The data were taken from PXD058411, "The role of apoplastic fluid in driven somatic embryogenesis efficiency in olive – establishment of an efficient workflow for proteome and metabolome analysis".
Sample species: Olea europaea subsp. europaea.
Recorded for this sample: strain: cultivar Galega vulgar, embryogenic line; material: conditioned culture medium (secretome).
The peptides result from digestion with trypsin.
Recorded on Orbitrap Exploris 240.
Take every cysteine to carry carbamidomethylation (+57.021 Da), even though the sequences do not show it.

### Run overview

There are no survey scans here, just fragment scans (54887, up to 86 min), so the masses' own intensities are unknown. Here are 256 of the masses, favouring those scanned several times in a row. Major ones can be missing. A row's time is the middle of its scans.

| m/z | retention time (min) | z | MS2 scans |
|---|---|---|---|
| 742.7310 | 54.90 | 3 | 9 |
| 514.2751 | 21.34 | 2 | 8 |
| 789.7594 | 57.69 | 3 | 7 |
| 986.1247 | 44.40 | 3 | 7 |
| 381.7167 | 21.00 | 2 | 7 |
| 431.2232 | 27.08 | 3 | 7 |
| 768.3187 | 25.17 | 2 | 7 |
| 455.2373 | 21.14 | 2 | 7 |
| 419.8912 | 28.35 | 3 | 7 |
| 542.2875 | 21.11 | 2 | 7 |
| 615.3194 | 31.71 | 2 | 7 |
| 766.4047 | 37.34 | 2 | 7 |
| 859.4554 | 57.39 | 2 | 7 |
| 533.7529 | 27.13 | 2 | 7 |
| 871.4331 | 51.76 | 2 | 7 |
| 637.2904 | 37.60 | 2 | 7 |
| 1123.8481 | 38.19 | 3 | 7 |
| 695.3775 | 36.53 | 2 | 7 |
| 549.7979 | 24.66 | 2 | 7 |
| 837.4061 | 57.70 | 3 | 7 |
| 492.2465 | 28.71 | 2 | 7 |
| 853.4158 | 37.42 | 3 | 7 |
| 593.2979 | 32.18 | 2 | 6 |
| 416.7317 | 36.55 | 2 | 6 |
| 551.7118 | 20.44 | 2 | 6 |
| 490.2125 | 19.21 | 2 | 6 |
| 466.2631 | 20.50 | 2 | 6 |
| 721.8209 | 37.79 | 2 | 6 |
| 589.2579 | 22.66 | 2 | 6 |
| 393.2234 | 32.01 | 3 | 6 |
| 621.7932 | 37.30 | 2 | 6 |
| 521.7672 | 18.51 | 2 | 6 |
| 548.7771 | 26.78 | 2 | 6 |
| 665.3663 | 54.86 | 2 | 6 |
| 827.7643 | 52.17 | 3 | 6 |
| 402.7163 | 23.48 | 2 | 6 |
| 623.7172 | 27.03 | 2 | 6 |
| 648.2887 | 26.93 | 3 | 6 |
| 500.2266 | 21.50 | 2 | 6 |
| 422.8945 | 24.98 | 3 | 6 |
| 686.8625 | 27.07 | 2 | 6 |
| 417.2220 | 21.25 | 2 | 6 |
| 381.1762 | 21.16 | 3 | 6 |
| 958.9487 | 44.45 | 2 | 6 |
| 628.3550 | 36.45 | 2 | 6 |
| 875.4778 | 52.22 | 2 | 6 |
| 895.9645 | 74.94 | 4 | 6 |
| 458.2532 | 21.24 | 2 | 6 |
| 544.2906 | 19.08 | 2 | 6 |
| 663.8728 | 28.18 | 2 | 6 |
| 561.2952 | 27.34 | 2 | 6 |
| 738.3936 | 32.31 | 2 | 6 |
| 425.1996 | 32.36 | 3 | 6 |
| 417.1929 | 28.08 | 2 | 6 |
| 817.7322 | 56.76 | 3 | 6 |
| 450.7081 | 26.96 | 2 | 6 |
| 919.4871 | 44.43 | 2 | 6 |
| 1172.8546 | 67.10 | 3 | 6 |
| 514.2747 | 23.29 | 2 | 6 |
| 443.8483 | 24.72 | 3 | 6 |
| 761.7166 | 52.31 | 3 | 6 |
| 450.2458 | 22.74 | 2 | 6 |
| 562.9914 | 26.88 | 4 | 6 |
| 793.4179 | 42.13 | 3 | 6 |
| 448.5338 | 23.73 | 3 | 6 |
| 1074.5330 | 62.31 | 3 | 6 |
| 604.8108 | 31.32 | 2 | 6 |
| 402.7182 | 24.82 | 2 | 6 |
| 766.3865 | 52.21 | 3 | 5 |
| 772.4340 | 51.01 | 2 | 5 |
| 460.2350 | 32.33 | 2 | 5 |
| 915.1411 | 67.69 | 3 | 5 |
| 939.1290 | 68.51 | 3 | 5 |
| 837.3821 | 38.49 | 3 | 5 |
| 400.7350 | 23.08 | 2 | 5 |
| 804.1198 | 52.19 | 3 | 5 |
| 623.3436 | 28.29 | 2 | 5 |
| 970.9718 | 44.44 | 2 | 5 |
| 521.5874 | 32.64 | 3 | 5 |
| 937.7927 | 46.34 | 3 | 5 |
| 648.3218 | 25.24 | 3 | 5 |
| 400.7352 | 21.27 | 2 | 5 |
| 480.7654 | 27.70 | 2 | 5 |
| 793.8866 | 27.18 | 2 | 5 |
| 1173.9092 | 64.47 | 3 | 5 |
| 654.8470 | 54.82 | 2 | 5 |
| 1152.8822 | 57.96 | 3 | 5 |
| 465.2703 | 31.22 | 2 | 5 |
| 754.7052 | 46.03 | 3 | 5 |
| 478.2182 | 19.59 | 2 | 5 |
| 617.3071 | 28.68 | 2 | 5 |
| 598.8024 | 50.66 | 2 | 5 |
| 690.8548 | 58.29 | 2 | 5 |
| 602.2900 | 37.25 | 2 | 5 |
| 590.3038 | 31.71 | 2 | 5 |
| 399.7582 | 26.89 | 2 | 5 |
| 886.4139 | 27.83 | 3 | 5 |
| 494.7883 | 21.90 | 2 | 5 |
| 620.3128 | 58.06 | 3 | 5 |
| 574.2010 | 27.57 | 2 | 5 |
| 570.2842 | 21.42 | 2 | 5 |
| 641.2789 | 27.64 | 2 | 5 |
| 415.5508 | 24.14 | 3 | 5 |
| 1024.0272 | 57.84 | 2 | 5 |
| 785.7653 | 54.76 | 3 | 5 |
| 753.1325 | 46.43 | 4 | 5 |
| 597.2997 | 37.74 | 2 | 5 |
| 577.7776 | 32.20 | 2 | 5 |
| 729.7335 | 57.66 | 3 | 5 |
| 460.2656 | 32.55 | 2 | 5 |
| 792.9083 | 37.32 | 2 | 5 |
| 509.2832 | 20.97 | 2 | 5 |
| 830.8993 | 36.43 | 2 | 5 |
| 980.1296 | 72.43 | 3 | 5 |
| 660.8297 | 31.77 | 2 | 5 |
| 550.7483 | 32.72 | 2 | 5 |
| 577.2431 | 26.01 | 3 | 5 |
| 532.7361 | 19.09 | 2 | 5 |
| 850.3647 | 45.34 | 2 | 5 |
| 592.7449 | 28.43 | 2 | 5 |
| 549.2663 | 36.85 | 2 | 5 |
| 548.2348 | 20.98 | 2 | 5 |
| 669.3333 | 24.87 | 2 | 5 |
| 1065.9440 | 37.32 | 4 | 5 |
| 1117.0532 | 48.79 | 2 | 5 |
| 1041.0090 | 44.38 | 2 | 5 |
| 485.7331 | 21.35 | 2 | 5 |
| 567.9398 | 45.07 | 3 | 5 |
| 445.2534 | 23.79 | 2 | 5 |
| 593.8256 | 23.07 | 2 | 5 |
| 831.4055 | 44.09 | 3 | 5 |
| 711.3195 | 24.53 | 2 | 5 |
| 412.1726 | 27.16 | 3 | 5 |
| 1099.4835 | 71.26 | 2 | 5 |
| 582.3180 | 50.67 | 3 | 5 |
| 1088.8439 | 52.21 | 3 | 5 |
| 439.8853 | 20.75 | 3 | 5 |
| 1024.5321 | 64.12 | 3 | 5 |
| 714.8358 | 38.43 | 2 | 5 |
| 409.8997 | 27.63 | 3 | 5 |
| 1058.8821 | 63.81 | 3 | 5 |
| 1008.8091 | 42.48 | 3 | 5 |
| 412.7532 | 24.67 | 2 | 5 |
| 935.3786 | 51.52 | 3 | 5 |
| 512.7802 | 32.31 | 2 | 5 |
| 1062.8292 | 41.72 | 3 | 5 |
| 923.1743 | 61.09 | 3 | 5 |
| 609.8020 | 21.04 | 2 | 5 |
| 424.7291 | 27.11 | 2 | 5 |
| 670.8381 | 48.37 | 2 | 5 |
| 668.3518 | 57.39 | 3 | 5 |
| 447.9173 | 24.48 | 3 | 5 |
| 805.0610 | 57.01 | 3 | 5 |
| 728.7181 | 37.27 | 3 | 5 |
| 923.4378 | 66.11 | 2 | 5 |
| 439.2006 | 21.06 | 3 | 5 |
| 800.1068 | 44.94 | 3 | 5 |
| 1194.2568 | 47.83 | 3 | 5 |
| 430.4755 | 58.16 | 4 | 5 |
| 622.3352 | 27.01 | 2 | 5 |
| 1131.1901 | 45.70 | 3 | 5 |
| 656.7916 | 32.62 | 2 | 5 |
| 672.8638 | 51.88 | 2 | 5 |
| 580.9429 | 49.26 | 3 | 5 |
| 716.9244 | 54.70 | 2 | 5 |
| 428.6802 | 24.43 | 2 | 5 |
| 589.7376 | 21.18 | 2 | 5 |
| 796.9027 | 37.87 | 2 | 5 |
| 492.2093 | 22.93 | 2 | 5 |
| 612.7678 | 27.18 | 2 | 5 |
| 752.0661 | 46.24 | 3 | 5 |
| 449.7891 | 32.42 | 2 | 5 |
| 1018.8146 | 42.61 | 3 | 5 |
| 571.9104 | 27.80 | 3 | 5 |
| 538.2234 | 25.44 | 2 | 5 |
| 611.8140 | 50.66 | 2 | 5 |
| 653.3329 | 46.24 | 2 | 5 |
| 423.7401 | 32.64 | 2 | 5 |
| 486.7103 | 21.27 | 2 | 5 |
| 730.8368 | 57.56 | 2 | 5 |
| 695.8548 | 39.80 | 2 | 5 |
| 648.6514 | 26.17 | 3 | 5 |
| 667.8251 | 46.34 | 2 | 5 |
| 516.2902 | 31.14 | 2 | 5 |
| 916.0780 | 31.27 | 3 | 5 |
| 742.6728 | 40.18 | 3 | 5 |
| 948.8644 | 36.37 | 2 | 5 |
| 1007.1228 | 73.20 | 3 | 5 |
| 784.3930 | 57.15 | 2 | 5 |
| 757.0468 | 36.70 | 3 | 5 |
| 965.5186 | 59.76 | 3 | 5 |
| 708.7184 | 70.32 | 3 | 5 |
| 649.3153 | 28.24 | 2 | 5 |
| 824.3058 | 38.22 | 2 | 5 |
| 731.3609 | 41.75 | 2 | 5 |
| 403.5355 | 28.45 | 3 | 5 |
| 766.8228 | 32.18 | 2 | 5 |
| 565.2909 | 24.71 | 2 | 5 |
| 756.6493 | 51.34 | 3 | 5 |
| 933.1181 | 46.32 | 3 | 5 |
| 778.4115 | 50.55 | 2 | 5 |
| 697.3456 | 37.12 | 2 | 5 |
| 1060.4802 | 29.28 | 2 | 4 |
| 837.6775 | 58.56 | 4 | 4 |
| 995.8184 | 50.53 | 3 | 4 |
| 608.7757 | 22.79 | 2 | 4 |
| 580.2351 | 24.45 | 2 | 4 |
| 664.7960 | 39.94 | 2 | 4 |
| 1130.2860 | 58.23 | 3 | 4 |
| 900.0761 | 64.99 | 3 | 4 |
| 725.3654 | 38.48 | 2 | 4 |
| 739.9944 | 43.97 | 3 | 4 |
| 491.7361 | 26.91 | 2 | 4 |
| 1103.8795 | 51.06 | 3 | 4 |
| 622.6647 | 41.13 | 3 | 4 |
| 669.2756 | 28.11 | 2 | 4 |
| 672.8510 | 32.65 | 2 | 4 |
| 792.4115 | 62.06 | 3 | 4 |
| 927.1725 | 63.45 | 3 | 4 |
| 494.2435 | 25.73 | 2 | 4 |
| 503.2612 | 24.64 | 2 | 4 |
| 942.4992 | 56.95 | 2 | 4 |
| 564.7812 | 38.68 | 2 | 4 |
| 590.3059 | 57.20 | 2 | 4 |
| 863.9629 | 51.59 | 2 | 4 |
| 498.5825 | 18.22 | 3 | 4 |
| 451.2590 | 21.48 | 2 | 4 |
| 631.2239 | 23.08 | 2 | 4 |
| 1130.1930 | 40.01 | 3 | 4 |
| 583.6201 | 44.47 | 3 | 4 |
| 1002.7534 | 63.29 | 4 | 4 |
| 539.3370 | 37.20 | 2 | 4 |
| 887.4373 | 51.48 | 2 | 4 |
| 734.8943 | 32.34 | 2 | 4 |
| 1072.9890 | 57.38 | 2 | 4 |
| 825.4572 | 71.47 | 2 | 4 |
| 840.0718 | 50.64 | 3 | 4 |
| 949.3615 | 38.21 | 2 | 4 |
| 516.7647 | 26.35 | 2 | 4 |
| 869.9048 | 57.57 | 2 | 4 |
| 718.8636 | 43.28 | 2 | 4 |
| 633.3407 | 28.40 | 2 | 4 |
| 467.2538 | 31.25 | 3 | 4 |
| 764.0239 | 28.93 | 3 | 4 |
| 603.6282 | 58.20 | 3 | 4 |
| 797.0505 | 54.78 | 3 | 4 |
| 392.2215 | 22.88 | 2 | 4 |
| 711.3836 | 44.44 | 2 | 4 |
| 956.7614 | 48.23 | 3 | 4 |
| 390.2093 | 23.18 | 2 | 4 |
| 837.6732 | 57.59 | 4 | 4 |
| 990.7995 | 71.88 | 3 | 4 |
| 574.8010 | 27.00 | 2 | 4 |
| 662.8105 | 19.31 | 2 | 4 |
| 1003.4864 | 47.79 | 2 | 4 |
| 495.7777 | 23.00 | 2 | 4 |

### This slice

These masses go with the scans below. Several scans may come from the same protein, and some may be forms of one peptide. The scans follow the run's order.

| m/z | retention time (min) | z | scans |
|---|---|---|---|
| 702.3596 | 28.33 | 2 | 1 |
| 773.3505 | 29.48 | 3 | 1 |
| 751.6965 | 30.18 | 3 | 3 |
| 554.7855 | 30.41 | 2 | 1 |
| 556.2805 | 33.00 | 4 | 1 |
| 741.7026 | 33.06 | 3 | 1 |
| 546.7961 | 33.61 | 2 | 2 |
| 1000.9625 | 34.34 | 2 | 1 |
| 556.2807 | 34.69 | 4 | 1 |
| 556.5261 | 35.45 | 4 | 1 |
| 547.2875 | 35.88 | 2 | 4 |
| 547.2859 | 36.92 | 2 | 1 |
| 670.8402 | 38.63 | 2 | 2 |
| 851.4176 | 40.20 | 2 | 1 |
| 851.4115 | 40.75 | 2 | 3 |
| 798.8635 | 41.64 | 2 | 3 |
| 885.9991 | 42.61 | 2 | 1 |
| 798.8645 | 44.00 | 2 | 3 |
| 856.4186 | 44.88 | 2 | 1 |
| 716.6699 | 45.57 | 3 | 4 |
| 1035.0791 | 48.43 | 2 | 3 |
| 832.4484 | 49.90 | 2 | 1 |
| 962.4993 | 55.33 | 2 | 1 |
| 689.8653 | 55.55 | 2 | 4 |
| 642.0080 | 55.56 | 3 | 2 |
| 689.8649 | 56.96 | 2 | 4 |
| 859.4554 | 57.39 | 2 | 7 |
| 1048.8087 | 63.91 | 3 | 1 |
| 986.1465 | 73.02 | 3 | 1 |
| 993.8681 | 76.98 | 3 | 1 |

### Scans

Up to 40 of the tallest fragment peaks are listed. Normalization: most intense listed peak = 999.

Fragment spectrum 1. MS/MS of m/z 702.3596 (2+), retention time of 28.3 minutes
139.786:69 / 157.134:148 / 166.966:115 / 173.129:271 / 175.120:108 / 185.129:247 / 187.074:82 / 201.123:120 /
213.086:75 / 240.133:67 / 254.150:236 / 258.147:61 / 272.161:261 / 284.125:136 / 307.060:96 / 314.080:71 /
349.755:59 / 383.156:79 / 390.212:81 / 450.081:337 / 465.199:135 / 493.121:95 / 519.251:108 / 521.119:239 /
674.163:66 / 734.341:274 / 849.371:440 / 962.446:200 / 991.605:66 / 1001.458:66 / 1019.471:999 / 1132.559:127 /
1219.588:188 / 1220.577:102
First choice: LASIGLDNTETNR (firm, 99%)
From: Fructose-bisphosphate aldolase (OLEA9_A080385, A0A8S0V4S2)
Peak assignments: a2 at 157.13; SI-CO internal at 173.13; y1 at 175.12; b2 at 185.13; SI internal at 201.12; b3-H2O at 254.15; b3 at 272.16; y3 at 390.21; y4 at 519.25; y6 at 734.34; y7 at 849.37; y8 at 962.45; y9-H2O at 1001.46; y9 at 1019.47; y10 at 1132.56; y11 at 1219.59

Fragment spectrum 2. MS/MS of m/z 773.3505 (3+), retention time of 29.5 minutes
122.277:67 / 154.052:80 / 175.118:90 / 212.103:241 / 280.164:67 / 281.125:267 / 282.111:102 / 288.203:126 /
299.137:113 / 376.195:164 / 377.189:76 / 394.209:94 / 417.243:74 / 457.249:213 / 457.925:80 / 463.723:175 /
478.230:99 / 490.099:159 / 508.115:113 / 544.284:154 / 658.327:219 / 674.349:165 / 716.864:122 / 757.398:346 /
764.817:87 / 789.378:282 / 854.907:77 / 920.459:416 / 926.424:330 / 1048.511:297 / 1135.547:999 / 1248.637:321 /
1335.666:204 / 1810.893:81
First choice: no confident match

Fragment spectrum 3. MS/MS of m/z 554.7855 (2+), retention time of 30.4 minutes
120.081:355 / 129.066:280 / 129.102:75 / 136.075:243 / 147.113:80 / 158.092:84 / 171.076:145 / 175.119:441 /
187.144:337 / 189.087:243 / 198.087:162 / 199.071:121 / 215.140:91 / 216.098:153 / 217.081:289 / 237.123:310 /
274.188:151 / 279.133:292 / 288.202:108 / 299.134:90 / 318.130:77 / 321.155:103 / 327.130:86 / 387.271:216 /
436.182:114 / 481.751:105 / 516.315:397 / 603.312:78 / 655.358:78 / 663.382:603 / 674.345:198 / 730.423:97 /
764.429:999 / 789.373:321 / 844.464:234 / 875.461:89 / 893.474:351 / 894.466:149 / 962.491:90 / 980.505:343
First choice: GASETFEIVR (firm, 99%)
From: Probable glucan 1,3-beta-glucosidase A (OLEA9_A051307, A0A8S0TCS7)
Peak assignments: Imm-F at 120.08; b2 at 129.07; y1-NH3 at 158.09; y1 at 175.12; SE-CO internal at 189.09; b3-H2O at 198.09; SE-H2O internal at 199.07; b3 at 216.10; SE internal at 217.08; y2 at 274.19; SET internal at 318.13; b4-H2O at 327.13; y3 at 387.27; y8-H2O²⁺ at 481.75; y4 at 516.32; y5 at 663.38; y6 at 764.43; y7-H2O at 875.46; y7 at 893.47; y8-H2O at 962.49; y8 at 980.51

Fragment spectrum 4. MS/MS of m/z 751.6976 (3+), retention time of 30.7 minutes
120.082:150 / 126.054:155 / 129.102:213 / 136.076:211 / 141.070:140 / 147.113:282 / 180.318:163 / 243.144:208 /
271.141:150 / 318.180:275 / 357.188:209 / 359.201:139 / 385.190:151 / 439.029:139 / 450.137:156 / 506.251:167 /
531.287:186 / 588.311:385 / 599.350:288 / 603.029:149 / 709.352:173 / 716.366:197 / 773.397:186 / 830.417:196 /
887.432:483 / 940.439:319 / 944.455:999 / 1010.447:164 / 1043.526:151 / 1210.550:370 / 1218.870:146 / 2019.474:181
First choice: GGGGGVGGGGGVGGGGGVGGGVGGGAGGGVGGGK (good, 90%)
From: Glycine-rich cell wall structural protein-like (OLEA9_A028664, A0A8S0P898)
Peak assignments: y1-H2O at 129.10; y1 at 147.11; y3-H2O at 243.14; GGGV internal at 271.14; y4 at 318.18; a6 at 357.19; b6 at 385.19; y7 at 531.29; y8 at 588.31; y10 at 716.37; y11 at 773.40; y12 at 830.42; b15 at 940.44; y15 at 1043.53; b19 at 1210.55

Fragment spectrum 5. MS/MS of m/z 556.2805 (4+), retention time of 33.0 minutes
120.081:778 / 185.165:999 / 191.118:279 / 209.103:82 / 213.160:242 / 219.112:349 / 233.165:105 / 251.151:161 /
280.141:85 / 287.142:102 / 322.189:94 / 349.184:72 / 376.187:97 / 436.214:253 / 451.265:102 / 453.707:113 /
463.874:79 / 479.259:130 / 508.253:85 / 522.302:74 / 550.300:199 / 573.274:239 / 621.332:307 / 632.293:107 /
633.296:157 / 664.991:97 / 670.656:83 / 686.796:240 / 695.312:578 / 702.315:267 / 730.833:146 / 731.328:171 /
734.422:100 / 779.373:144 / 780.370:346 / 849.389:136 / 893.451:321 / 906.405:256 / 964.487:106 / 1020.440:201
First choice: VILDLHAAPGSQNGFEHSSSR (firm, 99%)
From: Probable glucan 1,3-beta-glucosidase A (OLEA9_A051307, A0A8S0TCS7)
Peak assignments: Imm-F at 120.08; a2 at 185.17; HA internal at 209.10; b2 at 213.16; LH internal at 251.15; HAA internal at 280.14; y5²⁺ at 287.14; LHA internal at 322.19; y3 at 349.18; y4 at 436.21; y8²⁺ at 453.71; y13³⁺ at 463.87; LDLH internal at 479.26; y5 at 573.27; y19³⁺ at 670.66; y13-NH3²⁺ at 686.80; y13²⁺ at 695.31; y6 at 702.32; y14²⁺ at 730.83; y14²⁺+i at 731.33; y7 at 849.39; y8 at 906.41; y9 at 1020.44

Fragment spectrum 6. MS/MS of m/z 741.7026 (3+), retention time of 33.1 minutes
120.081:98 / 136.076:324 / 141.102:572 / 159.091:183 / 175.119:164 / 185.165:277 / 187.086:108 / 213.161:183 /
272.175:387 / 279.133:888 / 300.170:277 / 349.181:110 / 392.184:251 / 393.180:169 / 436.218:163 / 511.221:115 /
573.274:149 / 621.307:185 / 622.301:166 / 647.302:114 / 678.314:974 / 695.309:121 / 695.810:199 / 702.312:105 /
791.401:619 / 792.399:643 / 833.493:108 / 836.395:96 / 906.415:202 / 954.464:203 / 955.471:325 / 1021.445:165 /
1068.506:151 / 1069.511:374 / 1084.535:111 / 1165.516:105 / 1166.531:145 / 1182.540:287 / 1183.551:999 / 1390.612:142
Against scan 5, the neutral mass is about 0.99 Da heavier. Recurring here: scan 5's b2, y3, y4, y5, y6 and y8. Moved by the same mass, divided by the ion's charge: that scan's y9 to 1021.45, y13²⁺ to 695.81.
First choice: VILDLHAAPGSQN(+0.98)GFEHSSSR (good, 90%)
From: Probable glucan 1,3-beta-glucosidase A (OLEA9_A051307, A0A8S0TCS7)
Peak assignments: Imm-F at 120.08; y1 at 175.12; a2 at 185.17; b2 at 213.16; y3 at 349.18; y4 at 436.22; y9²⁺ at 511.22; y5 at 573.27; y13²⁺ at 695.81; y6 at 702.31; b8 at 833.49; y8 at 906.42; y9 at 1021.45; y13 at 1390.61

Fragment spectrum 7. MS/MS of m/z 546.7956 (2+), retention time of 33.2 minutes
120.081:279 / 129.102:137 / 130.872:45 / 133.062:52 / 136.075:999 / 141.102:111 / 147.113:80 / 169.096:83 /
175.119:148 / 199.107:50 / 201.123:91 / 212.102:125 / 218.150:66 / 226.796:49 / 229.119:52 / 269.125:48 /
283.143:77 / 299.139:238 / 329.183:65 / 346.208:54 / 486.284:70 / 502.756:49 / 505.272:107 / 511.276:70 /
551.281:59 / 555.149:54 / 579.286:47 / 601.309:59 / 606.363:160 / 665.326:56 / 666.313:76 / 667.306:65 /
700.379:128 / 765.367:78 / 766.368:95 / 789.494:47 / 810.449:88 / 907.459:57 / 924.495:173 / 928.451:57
First choice: APNGFFLQAK (firm, 99%)
From: Probable glucan 1,3-beta-glucosidase A (OLEA9_A051307, A0A8S0TCS7)
Peak assignments: Imm-F at 120.08; y1-H2O at 129.10; a2 at 141.10; y1 at 147.11; b2 at 169.10; y2-NH3 at 201.12; y2 at 218.15; PNG internal at 269.13; b3 at 283.14; y3-NH3 at 329.18; y3 at 346.21; y9²⁺ at 511.28; y5 at 606.36; y7 at 810.45; y8-NH3 at 907.46; y8 at 924.50

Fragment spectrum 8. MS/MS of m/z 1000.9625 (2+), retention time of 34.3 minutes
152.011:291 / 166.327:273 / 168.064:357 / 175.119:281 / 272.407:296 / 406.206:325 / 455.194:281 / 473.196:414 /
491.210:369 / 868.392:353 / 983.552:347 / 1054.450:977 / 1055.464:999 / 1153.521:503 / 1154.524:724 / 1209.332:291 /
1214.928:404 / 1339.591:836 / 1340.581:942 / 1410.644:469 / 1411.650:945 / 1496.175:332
First choice: SSASSAVAWVGESGGAYNSGR isolated at M+1 (good, 90%)
From: Heparanase 3 (OLEA9_A040665, A0A8S0R0W9)
Peak assignments: y1 at 175.12; b6-H2O at 473.20; b6 at 491.21; y9 at 868.39; y11 at 1054.45; y12 at 1153.52; y12+i at 1154.52; y13 at 1339.59; y14 at 1410.64; y14+i at 1411.65

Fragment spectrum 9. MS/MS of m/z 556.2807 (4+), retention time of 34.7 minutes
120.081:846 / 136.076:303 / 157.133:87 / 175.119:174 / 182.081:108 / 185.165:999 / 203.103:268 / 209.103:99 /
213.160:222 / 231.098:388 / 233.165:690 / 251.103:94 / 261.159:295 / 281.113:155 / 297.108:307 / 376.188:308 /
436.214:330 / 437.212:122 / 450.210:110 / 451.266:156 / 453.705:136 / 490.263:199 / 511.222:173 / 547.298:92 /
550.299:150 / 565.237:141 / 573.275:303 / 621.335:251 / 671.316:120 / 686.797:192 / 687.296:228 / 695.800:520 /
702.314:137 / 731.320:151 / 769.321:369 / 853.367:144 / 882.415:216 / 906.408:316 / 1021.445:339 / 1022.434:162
Same precursor as scan 5, but 2 min later. Shared peaks include scan 5's b2, y4, y5, y6, y8 and y8²⁺.
First choice: VILDLHAAPGSQNGFEHSSSR (good, 90%)
From: Probable glucan 1,3-beta-glucosidase A (OLEA9_A051307, A0A8S0TCS7)
Peak assignments: Imm-F at 120.08; y1 at 175.12; a2 at 185.17; b2 at 213.16; y4 at 436.21; DLHA internal at 437.21; y8²⁺ at 453.71; y5 at 573.28; y13-NH3²⁺ at 686.80; y13-NH3²⁺+i at 687.30; y6 at 702.31; y17-H2O²⁺ at 882.42; y8 at 906.41

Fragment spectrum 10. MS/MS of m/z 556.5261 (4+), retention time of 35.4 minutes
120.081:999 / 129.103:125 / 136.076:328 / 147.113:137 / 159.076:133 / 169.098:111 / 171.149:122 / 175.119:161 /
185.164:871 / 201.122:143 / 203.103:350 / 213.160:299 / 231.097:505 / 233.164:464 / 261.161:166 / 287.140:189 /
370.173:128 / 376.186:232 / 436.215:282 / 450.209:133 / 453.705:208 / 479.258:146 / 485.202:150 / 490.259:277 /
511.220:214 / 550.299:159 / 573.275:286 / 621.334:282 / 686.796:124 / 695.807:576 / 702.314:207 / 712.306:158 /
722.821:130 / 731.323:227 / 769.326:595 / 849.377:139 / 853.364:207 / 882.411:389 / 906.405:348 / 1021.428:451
Same neutral mass as scan 6, in a different charge state, but 2 min later. Shared peaks include scan 6's y1, y4, y5, y6, y8, y9, y9²⁺ and y13²⁺.
First choice: VILDLHAAPGSQN(+0.98)GFEHSSSR (firm, 99%)
From: Probable glucan 1,3-beta-glucosidase A (OLEA9_A051307, A0A8S0TCS7)
Peak assignments: Imm-F at 120.08; AP internal at 169.10; y1 at 175.12; a2 at 185.16; b2 at 213.16; y5²⁺ at 287.14; PGSQ internal at 370.17; y4 at 436.22; y8²⁺ at 453.71; LDLH internal at 479.26; PGSQN(+0.98) internal at 485.20; y9²⁺ at 511.22; y5 at 573.28; y13-H2O²⁺ at 686.80; y13²⁺ at 695.81; y6 at 702.31; y14²⁺ at 731.32; y7 at 849.38; y8 at 906.41; y9 at 1021.43

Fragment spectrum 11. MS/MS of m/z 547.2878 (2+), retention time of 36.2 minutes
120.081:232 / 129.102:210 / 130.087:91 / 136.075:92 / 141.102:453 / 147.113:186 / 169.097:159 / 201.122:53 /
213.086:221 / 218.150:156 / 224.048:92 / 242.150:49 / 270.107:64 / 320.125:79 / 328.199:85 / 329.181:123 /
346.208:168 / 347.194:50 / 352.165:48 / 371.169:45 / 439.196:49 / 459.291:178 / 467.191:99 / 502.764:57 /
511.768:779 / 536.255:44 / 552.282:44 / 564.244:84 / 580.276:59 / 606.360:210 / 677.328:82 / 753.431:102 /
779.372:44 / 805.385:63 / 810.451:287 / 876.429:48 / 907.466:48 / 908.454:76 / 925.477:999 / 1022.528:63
Compared with scan 7, this peptide measures about 0.98 Da heavier. Recurring here: that scan's b2, y1, y2, y3, y5 and y7. Shifted by that mass, divided by the ion's charge: scan 7's y8 to 925.48, y9²⁺ to 511.77.
First choice: APN(+0.98)GFFLQAK (firm, 99%)
From: Probable glucan 1,3-beta-glucosidase A (OLEA9_A051307, A0A8S0TCS7)
Peak assignments: Imm-F at 120.08; y1-H2O at 129.10; y1-NH3 at 130.09; a2 at 141.10; y1 at 147.11; b2 at 169.10; y2-NH3 at 201.12; PN(+0.98) internal at 213.09; y2 at 218.15; LQ internal at 242.15; PN(+0.98)G internal at 270.11; N(+0.98)GF internal at 320.13; y3-H2O at 328.20; y3-NH3 at 329.18; y3 at 346.21; GFF internal at 352.17; y4 at 459.29; N(+0.98)GFF internal at 467.19; y9²⁺ at 511.77; PN(+0.98)GFF internal at 564.24; y5 at 606.36; PN(+0.98)GFFL internal at 677.33; y6 at 753.43; y7 at 810.45; b8 at 876.43; y8-NH3 at 908.45; y8 at 925.48; y9 at 1022.53

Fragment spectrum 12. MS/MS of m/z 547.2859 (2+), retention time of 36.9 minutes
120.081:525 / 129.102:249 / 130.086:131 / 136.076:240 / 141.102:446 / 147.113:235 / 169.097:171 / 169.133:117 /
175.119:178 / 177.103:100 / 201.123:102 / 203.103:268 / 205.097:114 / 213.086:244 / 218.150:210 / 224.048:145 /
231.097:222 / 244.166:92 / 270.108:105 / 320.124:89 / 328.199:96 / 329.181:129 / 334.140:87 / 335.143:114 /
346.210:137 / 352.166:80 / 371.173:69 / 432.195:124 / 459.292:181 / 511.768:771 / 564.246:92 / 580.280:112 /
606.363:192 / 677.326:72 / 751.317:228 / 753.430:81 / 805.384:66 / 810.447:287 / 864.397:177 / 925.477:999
The same precursor as scan 11. The peaks in common include scan 11's y2, y3, y4, y5, y6, y7, y8 and y9²⁺.
First choice: APN(+0.98)GFFLQAK (firm, 99%)
From: Probable glucan 1,3-beta-glucosidase A (OLEA9_A051307, A0A8S0TCS7)
Peak assignments: Imm-F at 120.08; y1-H2O at 129.10; y1-NH3 at 130.09; a2 at 141.10; y1 at 147.11; b2 at 169.10; GF-CO internal at 177.10; y2-NH3 at 201.12; GF internal at 205.10; PN(+0.98) internal at 213.09; y2 at 218.15; PN(+0.98)G internal at 270.11; N(+0.98)GF internal at 320.12; y3-H2O at 328.20; y3-NH3 at 329.18; y3 at 346.21; GFF internal at 352.17; y4 at 459.29; y9²⁺ at 511.77; PN(+0.98)GFF internal at 564.25; y5 at 606.36; PN(+0.98)GFFL internal at 677.33; y6 at 753.43; y7 at 810.45; y8 at 925.48

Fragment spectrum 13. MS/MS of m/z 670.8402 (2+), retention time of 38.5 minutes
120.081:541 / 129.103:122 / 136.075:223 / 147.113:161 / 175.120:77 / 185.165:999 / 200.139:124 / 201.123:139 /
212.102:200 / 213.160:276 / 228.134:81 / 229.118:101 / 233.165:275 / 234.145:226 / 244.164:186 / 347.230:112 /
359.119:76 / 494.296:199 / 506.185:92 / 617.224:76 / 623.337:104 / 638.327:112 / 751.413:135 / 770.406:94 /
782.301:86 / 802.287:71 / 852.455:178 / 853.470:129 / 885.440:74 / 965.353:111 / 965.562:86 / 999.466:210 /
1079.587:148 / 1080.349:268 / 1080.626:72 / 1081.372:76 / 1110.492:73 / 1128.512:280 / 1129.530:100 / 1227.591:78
First choice: IVENDFEFISK (firm, 99%)
From: Probable glucan 1,3-beta-glucosidase A (OLEA9_A051307, A0A8S0TCS7)
Peak assignments: Imm-F at 120.08; y1-H2O at 129.10; y1 at 147.11; a2 at 185.17; IS internal at 201.12; b2 at 213.16; VE internal at 229.12; y2 at 234.15; y3 at 347.23; END internal at 359.12; y4 at 494.30; ENDF internal at 506.19; y5 at 623.34; y6 at 770.41; y7 at 885.44; y8 at 999.47; y9-H2O at 1110.49; y9 at 1128.51; y10 at 1227.59

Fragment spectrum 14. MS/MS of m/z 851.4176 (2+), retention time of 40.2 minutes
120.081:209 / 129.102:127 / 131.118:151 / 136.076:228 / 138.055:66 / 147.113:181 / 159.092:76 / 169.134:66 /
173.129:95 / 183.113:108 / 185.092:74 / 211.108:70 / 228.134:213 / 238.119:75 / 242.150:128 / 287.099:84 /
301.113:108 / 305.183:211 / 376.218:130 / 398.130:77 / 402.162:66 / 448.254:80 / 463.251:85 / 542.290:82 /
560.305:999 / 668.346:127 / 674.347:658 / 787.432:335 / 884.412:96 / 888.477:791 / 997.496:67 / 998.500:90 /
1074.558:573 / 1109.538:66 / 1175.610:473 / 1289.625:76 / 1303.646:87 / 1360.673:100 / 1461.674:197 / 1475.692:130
First choice: LQGDYQLTN(+0.98)GYGPFK (good, 85%)
From: Probable glucan 1,3-beta-glucosidase A (OLEA9_A051307, A0A8S0TCS7)
Peak assignments: Imm-F at 120.08; y1-H2O at 129.10; Imm-Y at 136.08; y1 at 147.11; b2 at 242.15; y4 at 448.25; y8 at 884.41; y9 at 997.50

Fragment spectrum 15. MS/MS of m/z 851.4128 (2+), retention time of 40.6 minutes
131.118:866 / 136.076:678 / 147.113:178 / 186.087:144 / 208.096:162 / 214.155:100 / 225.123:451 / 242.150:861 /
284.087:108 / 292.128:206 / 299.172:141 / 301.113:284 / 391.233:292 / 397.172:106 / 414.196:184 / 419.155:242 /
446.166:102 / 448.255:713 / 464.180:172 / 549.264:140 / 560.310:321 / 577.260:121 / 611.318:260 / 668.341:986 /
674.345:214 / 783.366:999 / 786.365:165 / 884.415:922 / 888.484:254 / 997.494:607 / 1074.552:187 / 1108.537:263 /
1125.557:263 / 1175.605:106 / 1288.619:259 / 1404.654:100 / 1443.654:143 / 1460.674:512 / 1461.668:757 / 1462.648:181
Same precursor as scan 14 and at about the same time. Recurring here: scan 14's b2, y1, y4, y8 and y9.
First choice: LQGDYQLTN(+0.98)GYGPFK (firm, 99%)
From: Probable glucan 1,3-beta-glucosidase A (OLEA9_A051307, A0A8S0TCS7)
Peak assignments: Imm-Y at 136.08; y1 at 147.11; QG internal at 186.09; a2 at 214.16; b2-NH3 at 225.12; b2 at 242.15; YQ internal at 292.13; b3 at 299.17; QGD internal at 301.11; y3 at 391.23; b4-NH3 at 397.17; b4 at 414.20; y4 at 448.26; QGDY internal at 464.18; a5 at 549.26; b5 at 577.26; y5 at 611.32; y6 at 668.34; y7 at 783.37; y8 at 884.42; y9 at 997.49; y10-NH3 at 1108.54; y10 at 1125.56; y11 at 1288.62; y13-NH3 at 1443.65; y13 at 1460.67; y13+i at 1461.67

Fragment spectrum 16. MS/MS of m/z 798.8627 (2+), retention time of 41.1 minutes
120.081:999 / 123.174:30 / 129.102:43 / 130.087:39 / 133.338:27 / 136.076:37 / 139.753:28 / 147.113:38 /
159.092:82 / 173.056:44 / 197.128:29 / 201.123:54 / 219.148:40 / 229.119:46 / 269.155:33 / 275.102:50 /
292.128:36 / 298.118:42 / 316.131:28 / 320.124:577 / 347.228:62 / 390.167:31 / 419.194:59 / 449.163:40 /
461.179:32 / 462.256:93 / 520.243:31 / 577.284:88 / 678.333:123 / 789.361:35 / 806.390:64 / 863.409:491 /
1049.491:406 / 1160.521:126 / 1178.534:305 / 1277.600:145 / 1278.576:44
First choice: DGFVEWGQTDDSIK (firm, 99%)
From: Probable glucan 1,3-beta-glucosidase A (OLEA9_A051307, A0A8S0TCS7)
Peak assignments: Imm-F at 120.08; y1-H2O at 129.10; y1-NH3 at 130.09; y1 at 147.11; Imm-W at 159.09; b2 at 173.06; SI internal at 201.12; VE internal at 229.12; a3 at 292.13; EW-H2O internal at 298.12; EW internal at 316.13; b3 at 320.12; y3 at 347.23; b4 at 419.19; y4 at 462.26; y5 at 577.28; y6 at 678.33; y7-NH3 at 789.36; y7 at 806.39; y8 at 863.41; y9 at 1049.49; y10-H2O at 1160.52; y10 at 1178.53; y11 at 1277.60

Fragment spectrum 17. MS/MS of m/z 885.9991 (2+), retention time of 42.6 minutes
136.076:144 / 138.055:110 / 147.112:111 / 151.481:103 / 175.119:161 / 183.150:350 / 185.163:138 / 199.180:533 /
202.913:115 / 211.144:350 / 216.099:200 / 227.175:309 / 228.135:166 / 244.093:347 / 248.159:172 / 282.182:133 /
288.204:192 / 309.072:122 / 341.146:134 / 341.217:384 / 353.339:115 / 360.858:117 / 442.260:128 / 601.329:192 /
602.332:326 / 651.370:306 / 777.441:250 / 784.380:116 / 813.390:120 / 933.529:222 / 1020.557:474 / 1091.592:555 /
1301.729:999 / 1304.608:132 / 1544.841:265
First choice: LINEPLASGVSLETVTK (firm, 99%)
From: Probable glucan 1,3-beta-glucosidase A (OLEA9_A051307, A0A8S0TCS7)
Peak assignments: y1 at 147.11; PL-CO internal at 183.15; a2 at 199.18; PL internal at 211.14; ASG internal at 216.10; b2 at 227.18; IN internal at 228.14; NE internal at 244.09; y2 at 248.16; PLA internal at 282.18; NEP internal at 341.15; b3 at 341.22; y13²⁺ at 651.37; y7 at 777.44; y9 at 933.53; y10 at 1020.56; y11 at 1091.59; y13 at 1301.73

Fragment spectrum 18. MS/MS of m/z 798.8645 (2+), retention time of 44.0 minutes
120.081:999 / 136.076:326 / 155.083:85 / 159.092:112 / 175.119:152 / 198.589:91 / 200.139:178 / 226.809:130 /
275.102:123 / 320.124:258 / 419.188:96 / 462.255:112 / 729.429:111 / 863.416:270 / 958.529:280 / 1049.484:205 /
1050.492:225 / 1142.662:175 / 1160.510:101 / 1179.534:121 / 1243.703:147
The same precursor as scan 16, but 3 min later. Shared peaks include that scan's b3, b4, y4, y8 and y9.
First choice: DGFVEWGQTDDSIK (good, 90%)
From: Probable glucan 1,3-beta-glucosidase A (OLEA9_A051307, A0A8S0TCS7)
Peak assignments: Imm-F at 120.08; Imm-W at 159.09; b3 at 320.12; b4 at 419.19; y4 at 462.26; y8 at 863.42; y9 at 1049.48; y9+i at 1050.49; y10-H2O at 1160.51

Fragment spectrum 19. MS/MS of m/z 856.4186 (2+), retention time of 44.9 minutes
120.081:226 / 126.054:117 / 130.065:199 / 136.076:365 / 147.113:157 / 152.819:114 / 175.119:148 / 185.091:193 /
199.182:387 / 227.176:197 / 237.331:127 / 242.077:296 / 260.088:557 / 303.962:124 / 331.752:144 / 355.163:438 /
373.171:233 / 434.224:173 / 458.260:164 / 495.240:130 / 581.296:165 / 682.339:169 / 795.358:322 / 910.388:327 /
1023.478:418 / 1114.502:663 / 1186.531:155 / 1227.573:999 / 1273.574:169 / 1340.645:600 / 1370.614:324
First choice: ILDPSYLDGEADTFR (firm, 98%)
From: Heparanase 3 (OLEA9_A040665, A0A8S0R0W9)
Peak assignments: Imm-F at 120.08; Imm-Y at 136.08; y1 at 175.12; a2 at 199.18; b2 at 227.18; y7 at 795.36; y8 at 910.39; y9 at 1023.48; y10 at 1186.53; y11 at 1273.57; y12 at 1370.61

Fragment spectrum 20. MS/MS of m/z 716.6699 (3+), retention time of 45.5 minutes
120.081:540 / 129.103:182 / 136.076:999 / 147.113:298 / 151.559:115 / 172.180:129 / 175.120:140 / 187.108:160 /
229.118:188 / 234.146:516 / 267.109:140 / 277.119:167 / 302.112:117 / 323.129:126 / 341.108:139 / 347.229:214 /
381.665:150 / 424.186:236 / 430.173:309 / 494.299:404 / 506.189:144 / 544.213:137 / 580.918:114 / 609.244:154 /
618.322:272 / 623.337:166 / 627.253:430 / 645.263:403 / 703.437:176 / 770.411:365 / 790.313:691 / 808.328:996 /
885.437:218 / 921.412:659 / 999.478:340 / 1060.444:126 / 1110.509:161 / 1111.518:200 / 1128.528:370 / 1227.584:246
Compared with scan 13, this peptide measures about 807.32 Da heavier. Recurring here: that scan's y3, y4, y5, y6, y7, y8, y9 and y10.
First choice: EHYNTYIVENDFEFISK (firm, 98%)
From: Probable glucan 1,3-beta-glucosidase A (OLEA9_A051307, A0A8S0TCS7)
Peak assignments: Imm-F at 120.08; y1-H2O at 129.10; Imm-Y at 136.08; y1 at 147.11; VE internal at 229.12; y2 at 234.15; b2 at 267.11; FE internal at 277.12; b5²⁺ at 323.13; y3 at 347.23; FEF internal at 424.19; b3 at 430.17; y4 at 494.30; ENDF internal at 506.19; b4 at 544.21; y5 at 623.34; b5-H2O at 627.25; b5 at 645.26; y6 at 770.41; b6-H2O at 790.31; b6 at 808.33; y7 at 885.44; b7 at 921.41; y8 at 999.48; y9-H2O at 1110.51; y9-H2O+i at 1111.52; y9 at 1128.53; y10 at 1227.58

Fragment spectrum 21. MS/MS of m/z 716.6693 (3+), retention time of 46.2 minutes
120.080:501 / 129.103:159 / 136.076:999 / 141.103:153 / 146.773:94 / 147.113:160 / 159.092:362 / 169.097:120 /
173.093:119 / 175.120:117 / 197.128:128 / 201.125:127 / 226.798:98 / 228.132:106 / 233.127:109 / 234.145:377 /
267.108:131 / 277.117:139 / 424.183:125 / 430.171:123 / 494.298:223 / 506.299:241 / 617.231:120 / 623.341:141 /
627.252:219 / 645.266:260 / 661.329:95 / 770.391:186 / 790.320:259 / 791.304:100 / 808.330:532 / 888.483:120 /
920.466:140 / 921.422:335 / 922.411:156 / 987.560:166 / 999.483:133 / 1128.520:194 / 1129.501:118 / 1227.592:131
Same precursor as scan 20. Shared peaks include scan 20's b7, y1, y2, y4, y5, y8, y9 and y10.
First choice: EHYNTYIVENDFEFISK (firm, 99%)
From: Probable glucan 1,3-beta-glucosidase A (OLEA9_A051307, A0A8S0TCS7)
Peak assignments: Imm-F at 120.08; y1-H2O at 129.10; Imm-Y at 136.08; y1 at 147.11; IS internal at 201.13; y2 at 234.15; b2 at 267.11; FE internal at 277.12; b3 at 430.17; y4 at 494.30; y5 at 623.34; b5-H2O at 627.25; b5 at 645.27; b6-H2O at 790.32; b6-NH3 at 791.30; b6 at 808.33; b7 at 921.42; y8 at 999.48; y9 at 1128.52; y10 at 1227.59

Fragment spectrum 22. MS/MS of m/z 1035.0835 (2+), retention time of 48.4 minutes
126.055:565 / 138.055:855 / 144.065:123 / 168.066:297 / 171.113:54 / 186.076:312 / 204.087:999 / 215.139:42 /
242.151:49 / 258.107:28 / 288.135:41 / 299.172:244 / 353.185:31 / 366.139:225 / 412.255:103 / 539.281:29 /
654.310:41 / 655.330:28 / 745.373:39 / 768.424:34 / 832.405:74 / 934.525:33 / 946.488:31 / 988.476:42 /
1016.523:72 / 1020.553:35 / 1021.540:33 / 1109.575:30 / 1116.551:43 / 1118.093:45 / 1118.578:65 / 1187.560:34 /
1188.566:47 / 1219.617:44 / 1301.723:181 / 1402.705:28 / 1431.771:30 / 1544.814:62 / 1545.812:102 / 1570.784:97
First choice: AVQLINEPLASGVSLETVTK (fair, 80%)
From: Probable glucan 1,3-beta-glucosidase A (OLEA9_A051307, A0A8S0TCS7), if the peptide is right
Peak assignments: b2 at 171.11; b3 at 299.17; b4 at 412.26; b7 at 768.42; y10 at 1020.55; y13 at 1301.72; y15 at 1544.81; y15+i at 1545.81

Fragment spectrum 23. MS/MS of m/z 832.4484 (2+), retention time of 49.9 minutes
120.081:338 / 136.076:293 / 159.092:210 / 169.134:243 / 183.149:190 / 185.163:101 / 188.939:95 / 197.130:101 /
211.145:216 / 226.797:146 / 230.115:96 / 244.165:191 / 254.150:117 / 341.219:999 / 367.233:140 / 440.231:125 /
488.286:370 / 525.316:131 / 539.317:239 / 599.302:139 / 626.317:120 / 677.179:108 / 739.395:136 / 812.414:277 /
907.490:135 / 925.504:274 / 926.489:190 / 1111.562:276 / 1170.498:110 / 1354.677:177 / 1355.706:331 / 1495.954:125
First choice: IPVGWWIASDPTPPK (firm, 99%)
From: Probable glucan 1,3-beta-glucosidase A (OLEA9_A051307, A0A8S0TCS7)
Peak assignments: Imm-W at 159.09; PV-CO internal at 169.13; a2 at 183.15; PV internal at 197.13; b2 at 211.15; y2 at 244.17; PVG internal at 254.15; y3 at 341.22; b4 at 367.23; PVGW internal at 440.23; y5 at 539.32; b6 at 739.40; y8 at 812.41; y9-H2O at 907.49; y9 at 925.50; y10 at 1111.56; y12 at 1354.68

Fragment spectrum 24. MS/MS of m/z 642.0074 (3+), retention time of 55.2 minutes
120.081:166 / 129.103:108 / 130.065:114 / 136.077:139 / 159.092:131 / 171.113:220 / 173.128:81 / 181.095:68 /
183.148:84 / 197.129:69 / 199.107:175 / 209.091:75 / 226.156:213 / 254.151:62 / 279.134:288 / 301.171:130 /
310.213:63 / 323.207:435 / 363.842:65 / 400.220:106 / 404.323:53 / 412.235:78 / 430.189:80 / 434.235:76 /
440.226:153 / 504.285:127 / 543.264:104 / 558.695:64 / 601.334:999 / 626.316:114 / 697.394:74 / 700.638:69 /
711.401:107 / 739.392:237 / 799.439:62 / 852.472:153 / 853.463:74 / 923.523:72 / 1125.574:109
Against scan 23, this peptide measures about 260.12 Da heavier. Recurring here: scan 23's b6. Moved by the same mass: that scan's y2 to 504.29 (y4 here), y3 to 601.33 (y5 here), y5 to 799.44 (y7 here).
First choice: IPVGWWIASDPTPPKPY (firm, 99%)
From: Probable glucan 1,3-beta-glucosidase A (OLEA9_A051307, A0A8S0TCS7)
Peak assignments: Imm-Y at 136.08; Imm-W at 159.09; PT-CO internal at 171.11; PT-H2O internal at 181.10; a2 at 183.15; PV internal at 197.13; PT internal at 199.11; PK internal at 226.16; PVG internal at 254.15; y2 at 279.13; y5²⁺ at 301.17; b3 at 310.21; PPK internal at 323.21; y7²⁺ at 400.22; GWW internal at 430.19; PVGW internal at 440.23; y4 at 504.29; y5 at 601.33; a6 at 711.40; b6 at 739.39; y7 at 799.44; b7 at 852.47; b8 at 923.52; b10 at 1125.57

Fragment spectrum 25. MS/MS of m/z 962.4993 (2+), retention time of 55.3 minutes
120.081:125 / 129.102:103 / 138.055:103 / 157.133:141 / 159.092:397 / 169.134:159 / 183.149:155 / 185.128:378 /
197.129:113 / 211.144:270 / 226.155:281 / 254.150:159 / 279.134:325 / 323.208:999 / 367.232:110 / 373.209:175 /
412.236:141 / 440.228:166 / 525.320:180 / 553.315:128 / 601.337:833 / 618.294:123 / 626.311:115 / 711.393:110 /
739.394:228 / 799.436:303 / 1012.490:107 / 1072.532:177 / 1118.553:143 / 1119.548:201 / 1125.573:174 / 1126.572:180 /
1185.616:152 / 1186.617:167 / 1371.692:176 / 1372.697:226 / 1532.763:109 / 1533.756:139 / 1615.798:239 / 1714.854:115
Same neutral mass as scan 24, at another charge and at about the same time. Recurring here: that scan's b6, b10, y2, y5 and y7.
First choice: IPVGWWIASDPTPPKPY (firm, 99%)
From: Probable glucan 1,3-beta-glucosidase A (OLEA9_A051307, A0A8S0TCS7)
Peak assignments: Imm-W at 159.09; a2 at 183.15; b2 at 211.14; PVG internal at 254.15; y2 at 279.13; PPK internal at 323.21; b4 at 367.23; PVGW internal at 440.23; a5 at 525.32; b5 at 553.32; y5 at 601.34; PVGWW internal at 626.31; a6 at 711.39; b6 at 739.39; y7 at 799.44; y10 at 1072.53; b10 at 1125.57; b10+i at 1126.57; y11 at 1185.62; y11+i at 1186.62; y12 at 1371.69; y12+i at 1372.70

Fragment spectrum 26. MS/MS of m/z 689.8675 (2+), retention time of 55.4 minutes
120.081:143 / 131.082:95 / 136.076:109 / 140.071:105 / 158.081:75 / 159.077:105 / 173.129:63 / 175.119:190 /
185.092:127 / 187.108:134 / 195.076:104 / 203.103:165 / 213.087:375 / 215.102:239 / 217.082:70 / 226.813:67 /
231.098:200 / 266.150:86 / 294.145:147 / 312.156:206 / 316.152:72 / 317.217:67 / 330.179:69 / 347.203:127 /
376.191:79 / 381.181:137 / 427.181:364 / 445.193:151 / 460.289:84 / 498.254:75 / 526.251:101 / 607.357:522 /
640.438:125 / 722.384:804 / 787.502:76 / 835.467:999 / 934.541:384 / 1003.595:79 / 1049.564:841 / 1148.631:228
First choice: ETVDVIDFLTAR (firm, 99%)
From: Probable glucan 1,3-beta-glucosidase A (OLEA9_A051307, A0A8S0TCS7)
Peak assignments: Imm-F at 120.08; y1 at 175.12; VD-CO internal at 187.11; a2 at 203.10; b2-H2O at 213.09; VD internal at 215.10; b2 at 231.10; b3-H2O at 312.16; TVD internal at 316.15; y3-NH3 at 330.18; y3 at 347.20; b4-H2O at 427.18; b4 at 445.19; y4 at 460.29; b5-H2O at 526.25; y5 at 607.36; y6 at 722.38; y7 at 835.47; y8 at 934.54; y9 at 1049.56; y10 at 1148.63

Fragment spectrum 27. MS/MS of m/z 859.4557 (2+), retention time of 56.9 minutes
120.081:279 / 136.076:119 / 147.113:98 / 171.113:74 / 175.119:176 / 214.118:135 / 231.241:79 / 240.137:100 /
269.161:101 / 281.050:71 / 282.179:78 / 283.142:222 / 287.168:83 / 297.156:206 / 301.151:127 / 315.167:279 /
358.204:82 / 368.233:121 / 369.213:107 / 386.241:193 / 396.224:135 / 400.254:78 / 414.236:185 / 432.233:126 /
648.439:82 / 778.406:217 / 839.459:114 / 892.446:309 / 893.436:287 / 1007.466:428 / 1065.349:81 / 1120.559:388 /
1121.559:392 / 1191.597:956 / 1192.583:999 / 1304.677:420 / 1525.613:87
First choice: VGGSLIALDNAFQWAR (firm, 99%)
From: Probable glucan 1,3-beta-glucosidase A (OLEA9_A051307, A0A8S0TCS7)
Peak assignments: Imm-F at 120.08; y1 at 175.12; b3 at 214.12; b4-H2O at 283.14; b4 at 301.15; GGSL internal at 315.17; a5 at 386.24; b5-H2O at 396.22; b5 at 414.24; y3 at 432.23; y6 at 778.41; y7 at 892.45; y8 at 1007.47; y9 at 1120.56; y9+i at 1121.56; y10 at 1191.60; y11 at 1304.68

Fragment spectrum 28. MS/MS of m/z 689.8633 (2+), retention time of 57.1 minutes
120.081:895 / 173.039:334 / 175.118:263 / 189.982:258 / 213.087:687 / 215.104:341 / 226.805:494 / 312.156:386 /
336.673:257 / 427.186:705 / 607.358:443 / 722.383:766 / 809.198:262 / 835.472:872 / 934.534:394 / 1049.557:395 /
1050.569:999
Same precursor as scan 26, but 2 min later. Recurring here: that scan's y1, y5, y6, y7, y8 and y9.
First choice: ETVDVIDFLTAR (firm, 99%)
From: Probable glucan 1,3-beta-glucosidase A (OLEA9_A051307, A0A8S0TCS7)
Peak assignments: Imm-F at 120.08; y1 at 175.12; b2-H2O at 213.09; VD internal at 215.10; b3-H2O at 312.16; b4-H2O at 427.19; y5 at 607.36; y6 at 722.38; y7 at 835.47; y8 at 934.53; y9 at 1049.56

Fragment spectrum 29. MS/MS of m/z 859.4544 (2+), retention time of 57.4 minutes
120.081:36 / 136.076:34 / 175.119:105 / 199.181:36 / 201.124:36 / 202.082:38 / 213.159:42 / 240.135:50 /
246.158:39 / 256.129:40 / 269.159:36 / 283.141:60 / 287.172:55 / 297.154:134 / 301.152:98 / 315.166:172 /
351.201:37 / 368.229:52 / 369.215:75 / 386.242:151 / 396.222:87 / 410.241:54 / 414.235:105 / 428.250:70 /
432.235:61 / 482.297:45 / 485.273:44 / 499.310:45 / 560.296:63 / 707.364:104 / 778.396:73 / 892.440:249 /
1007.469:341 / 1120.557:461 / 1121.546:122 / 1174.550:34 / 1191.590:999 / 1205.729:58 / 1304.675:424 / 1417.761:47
The same precursor as scan 27 and at about the same time. The peaks in common include scan 27's y1, y3, y6, y7, y8, y9, y10 and y11.
First choice: VGGSLIALDNAFQWAR (firm, 99%)
From: Probable glucan 1,3-beta-glucosidase A (OLEA9_A051307, A0A8S0TCS7)
Peak assignments: Imm-F at 120.08; y1 at 175.12; SL internal at 201.12; GGS internal at 202.08; y2 at 246.16; b4-H2O at 283.14; b4 at 301.15; GGSL internal at 315.17; a5 at 386.24; b5-H2O at 396.22; b5 at 414.24; y3 at 432.24; y4 at 560.30; y5 at 707.36; y6 at 778.40; y7 at 892.44; y8 at 1007.47; y9 at 1120.56; y10 at 1191.59; y11 at 1304.68; y12 at 1417.76

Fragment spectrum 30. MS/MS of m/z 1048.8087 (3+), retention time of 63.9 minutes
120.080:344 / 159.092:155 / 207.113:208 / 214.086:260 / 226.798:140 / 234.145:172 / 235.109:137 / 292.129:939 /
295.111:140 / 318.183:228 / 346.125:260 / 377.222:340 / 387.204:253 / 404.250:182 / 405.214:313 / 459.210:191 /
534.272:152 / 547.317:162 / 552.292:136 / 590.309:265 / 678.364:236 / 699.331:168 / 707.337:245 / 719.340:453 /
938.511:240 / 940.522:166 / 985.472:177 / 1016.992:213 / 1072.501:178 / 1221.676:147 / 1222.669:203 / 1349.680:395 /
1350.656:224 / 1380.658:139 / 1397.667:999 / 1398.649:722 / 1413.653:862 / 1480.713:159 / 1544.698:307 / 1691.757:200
First choice: TDELVSADSEGNGGWGDDDPSVFLMTIGTR isolated at M+3 (tentative, 50%); else TDELVSADSEGN(+0.98)GGWGDDDPSVFLMTIGTR isolated at M+2 (speculative, 10%)
A deamidated peptide is hard to tell from a heavier isotope of the unmodified one.
From: Probable glucan 1,3-beta-glucosidase A (OLEA9_A051307, A0A8S0TCS7), if the peptide is right
Peak assignments under the best match: Imm-F at 120.08; Imm-W at 159.09; b3 at 346.13; b4 at 459.21; y5 at 547.32; y6 at 678.36; y8 at 938.51; y11 at 1221.68; y27²⁺ at 1398.65

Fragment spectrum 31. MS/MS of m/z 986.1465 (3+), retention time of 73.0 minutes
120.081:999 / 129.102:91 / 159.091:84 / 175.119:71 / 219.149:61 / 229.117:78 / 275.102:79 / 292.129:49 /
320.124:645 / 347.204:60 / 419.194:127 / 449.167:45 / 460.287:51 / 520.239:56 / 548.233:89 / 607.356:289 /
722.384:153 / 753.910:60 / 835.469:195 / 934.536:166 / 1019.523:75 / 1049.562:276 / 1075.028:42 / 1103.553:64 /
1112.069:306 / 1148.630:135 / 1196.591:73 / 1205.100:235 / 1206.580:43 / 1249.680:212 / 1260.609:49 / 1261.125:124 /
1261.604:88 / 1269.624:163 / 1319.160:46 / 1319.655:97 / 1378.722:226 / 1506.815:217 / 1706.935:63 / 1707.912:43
Compared with scan 16, the neutral mass is about 1359.71 Da heavier. Shared peaks include that scan's b3 and b4. Moved by the same mass: that scan's y1 to 1506.82 (y13 here), y3 to 1706.94 (y15 here).
First choice: DGFVEWGQTDDSIKETVDVIDFLTAR (firm, 99%)
From: Probable glucan 1,3-beta-glucosidase A (OLEA9_A051307, A0A8S0TCS7)
Peak assignments: Imm-F at 120.08; Imm-W at 159.09; y1 at 175.12; VE internal at 229.12; a3 at 292.13; b3 at 320.12; y3 at 347.20; b4 at 419.19; y4 at 460.29; a5 at 520.24; b5 at 548.23; y5 at 607.36; y6 at 722.38; y13²⁺ at 753.91; y7 at 835.47; y8 at 934.54; y18²⁺ at 1019.52; y9 at 1049.56; y19-NH3²⁺ at 1075.03; y20-NH3²⁺ at 1103.55; y20²⁺ at 1112.07; y10 at 1148.63; y21-NH3²⁺ at 1196.59; y21²⁺ at 1205.10; y11 at 1249.68; y22-H2O²⁺ at 1260.61; y22²⁺ at 1269.62; y23²⁺ at 1319.16; y23²⁺+i at 1319.66; y12 at 1378.72; y13 at 1506.82; y15 at 1706.94

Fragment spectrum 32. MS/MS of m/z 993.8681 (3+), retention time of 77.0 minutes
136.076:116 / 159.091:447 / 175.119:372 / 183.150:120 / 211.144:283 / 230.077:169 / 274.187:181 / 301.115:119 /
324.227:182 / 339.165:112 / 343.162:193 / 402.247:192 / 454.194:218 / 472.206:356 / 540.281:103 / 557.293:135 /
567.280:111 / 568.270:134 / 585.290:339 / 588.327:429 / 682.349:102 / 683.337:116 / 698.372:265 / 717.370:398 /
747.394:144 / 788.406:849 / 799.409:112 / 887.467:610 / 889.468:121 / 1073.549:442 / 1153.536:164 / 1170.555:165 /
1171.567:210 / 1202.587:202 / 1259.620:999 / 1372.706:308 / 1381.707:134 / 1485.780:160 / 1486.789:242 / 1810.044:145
First choice: ELNDILTANDAPLILIGEWVAEWQVR isolated at M+1 (good, 95%)
From: Probable glucan 1,3-beta-glucosidase A (OLEA9_A051307, A0A8S0TCS7)
Peak assignments: Imm-W at 159.09; y1 at 175.12; PL-CO internal at 183.15; PL internal at 211.14; ND internal at 230.08; y2 at 274.19; AND internal at 301.12; PLI internal at 324.23; b3-H2O at 339.17; LND internal at 343.16; y3 at 402.25; b4-H2O at 454.19; b4 at 472.21; a5 at 557.29; b5-H2O at 567.28; b5-NH3 at 568.27; b5 at 585.29; y4 at 588.33; b6 at 698.37; y5 at 717.37; y6 at 788.41; b7 at 799.41; y7 at 887.47; y8 at 1073.55; b11-NH3 at 1153.54; b11 at 1170.56; b11+i at 1171.57; y9 at 1202.59; y10 at 1259.62; y11 at 1372.71; y12 at 1485.78; y12+i at 1486.79

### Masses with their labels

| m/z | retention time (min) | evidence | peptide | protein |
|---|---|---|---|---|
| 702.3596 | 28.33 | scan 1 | LASIGLDNTETNR | Fructose-bisphosphate aldolase (A0A8S0V4S2) |
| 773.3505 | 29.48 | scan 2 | unknown | - |
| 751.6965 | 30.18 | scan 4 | GGGGGVGGGGGVGGGGGVGGGVGGGAGGGVGGGK | Glycine-rich cell wall structural protein-like (A0A8S0P898) |
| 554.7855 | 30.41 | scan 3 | GASETFEIVR | Probable glucan 1,3-beta-glucosidase A (A0A8S0TCS7) |
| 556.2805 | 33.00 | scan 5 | VILDLHAAPGSQNGFEHSSSR | Probable glucan 1,3-beta-glucosidase A (A0A8S0TCS7) |
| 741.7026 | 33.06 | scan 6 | VILDLHAAPGSQN(+0.98)GFEHSSSR | Probable glucan 1,3-beta-glucosidase A (A0A8S0TCS7) |
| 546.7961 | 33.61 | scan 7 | APNGFFLQAK | Probable glucan 1,3-beta-glucosidase A (A0A8S0TCS7) |
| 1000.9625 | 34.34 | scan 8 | SSASSAVAWVGESGGAYNSGR isolated at M+1 | Heparanase 3 (A0A8S0R0W9) |
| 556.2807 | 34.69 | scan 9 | VILDLHAAPGSQNGFEHSSSR | Probable glucan 1,3-beta-glucosidase A (A0A8S0TCS7) |
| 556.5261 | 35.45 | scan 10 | VILDLHAAPGSQN(+0.98)GFEHSSSR | Probable glucan 1,3-beta-glucosidase A (A0A8S0TCS7) |
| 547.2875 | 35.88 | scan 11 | APN(+0.98)GFFLQAK | Probable glucan 1,3-beta-glucosidase A (A0A8S0TCS7) |
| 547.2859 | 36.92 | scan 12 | APN(+0.98)GFFLQAK | Probable glucan 1,3-beta-glucosidase A (A0A8S0TCS7) |
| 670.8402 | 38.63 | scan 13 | IVENDFEFISK | Probable glucan 1,3-beta-glucosidase A (A0A8S0TCS7) |
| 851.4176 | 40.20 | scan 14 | LQGDYQLTN(+0.98)GYGPFK | Probable glucan 1,3-beta-glucosidase A (A0A8S0TCS7) |
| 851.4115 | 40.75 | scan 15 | LQGDYQLTN(+0.98)GYGPFK | Probable glucan 1,3-beta-glucosidase A (A0A8S0TCS7) |
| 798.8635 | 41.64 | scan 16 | DGFVEWGQTDDSIK | Probable glucan 1,3-beta-glucosidase A (A0A8S0TCS7) |
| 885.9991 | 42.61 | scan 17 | LINEPLASGVSLETVTK | Probable glucan 1,3-beta-glucosidase A (A0A8S0TCS7) |
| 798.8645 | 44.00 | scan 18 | DGFVEWGQTDDSIK | Probable glucan 1,3-beta-glucosidase A (A0A8S0TCS7) |
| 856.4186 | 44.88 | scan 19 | ILDPSYLDGEADTFR | Heparanase 3 (A0A8S0R0W9) |
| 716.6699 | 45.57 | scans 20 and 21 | EHYNTYIVENDFEFISK | Probable glucan 1,3-beta-glucosidase A (A0A8S0TCS7) |
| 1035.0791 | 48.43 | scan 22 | AVQLINEPLASGVSLETVTK (uncertain) | Probable glucan 1,3-beta-glucosidase A (A0A8S0TCS7), if the peptide is right |
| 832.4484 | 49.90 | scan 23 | IPVGWWIASDPTPPK | Probable glucan 1,3-beta-glucosidase A (A0A8S0TCS7) |
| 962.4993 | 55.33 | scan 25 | IPVGWWIASDPTPPKPY | Probable glucan 1,3-beta-glucosidase A (A0A8S0TCS7) |
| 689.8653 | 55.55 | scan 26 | ETVDVIDFLTAR | Probable glucan 1,3-beta-glucosidase A (A0A8S0TCS7) |
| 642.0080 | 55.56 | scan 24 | IPVGWWIASDPTPPKPY | Probable glucan 1,3-beta-glucosidase A (A0A8S0TCS7) |
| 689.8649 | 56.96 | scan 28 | ETVDVIDFLTAR | Probable glucan 1,3-beta-glucosidase A (A0A8S0TCS7) |
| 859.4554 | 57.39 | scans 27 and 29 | VGGSLIALDNAFQWAR | Probable glucan 1,3-beta-glucosidase A (A0A8S0TCS7) |
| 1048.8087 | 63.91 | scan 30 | TDELVSADSEGNGGWGDDDPSVFLMTIGTR isolated at M+3 (only a guess) | Probable glucan 1,3-beta-glucosidase A (A0A8S0TCS7), if the peptide is right |
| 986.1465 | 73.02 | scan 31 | DGFVEWGQTDDSIKETVDVIDFLTAR | Probable glucan 1,3-beta-glucosidase A (A0A8S0TCS7) |
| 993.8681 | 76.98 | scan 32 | ELNDILTANDAPLILIGEWVAEWQVR isolated at M+1 | Probable glucan 1,3-beta-glucosidase A (A0A8S0TCS7) |

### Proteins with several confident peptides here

- Scans 3, 5, 6, 7, 9, 10, 11, 12, 13, 14, 15, 16, 17, 18, 20, 21, 23, 24, 25, 26, 27, 28, 29, 31 and 32: 14 peptides of Probable glucan 1,3-beta-glucosidase A (OLEA9_A051307, A0A8S0TCS7). These scans cover residues 141-150, 162-171, 202-216, 223-239, 247-279, 285-331, 343-359 and 434-459 of its 509 residues. Scans 22 and 30 may belong here too.
- Scans 8 and 19: 2 peptides of Heparanase 3 (OLEA9_A040665, A0A8S0R0W9). These scans cover residues 289-303 and 311-331 of its 539 residues.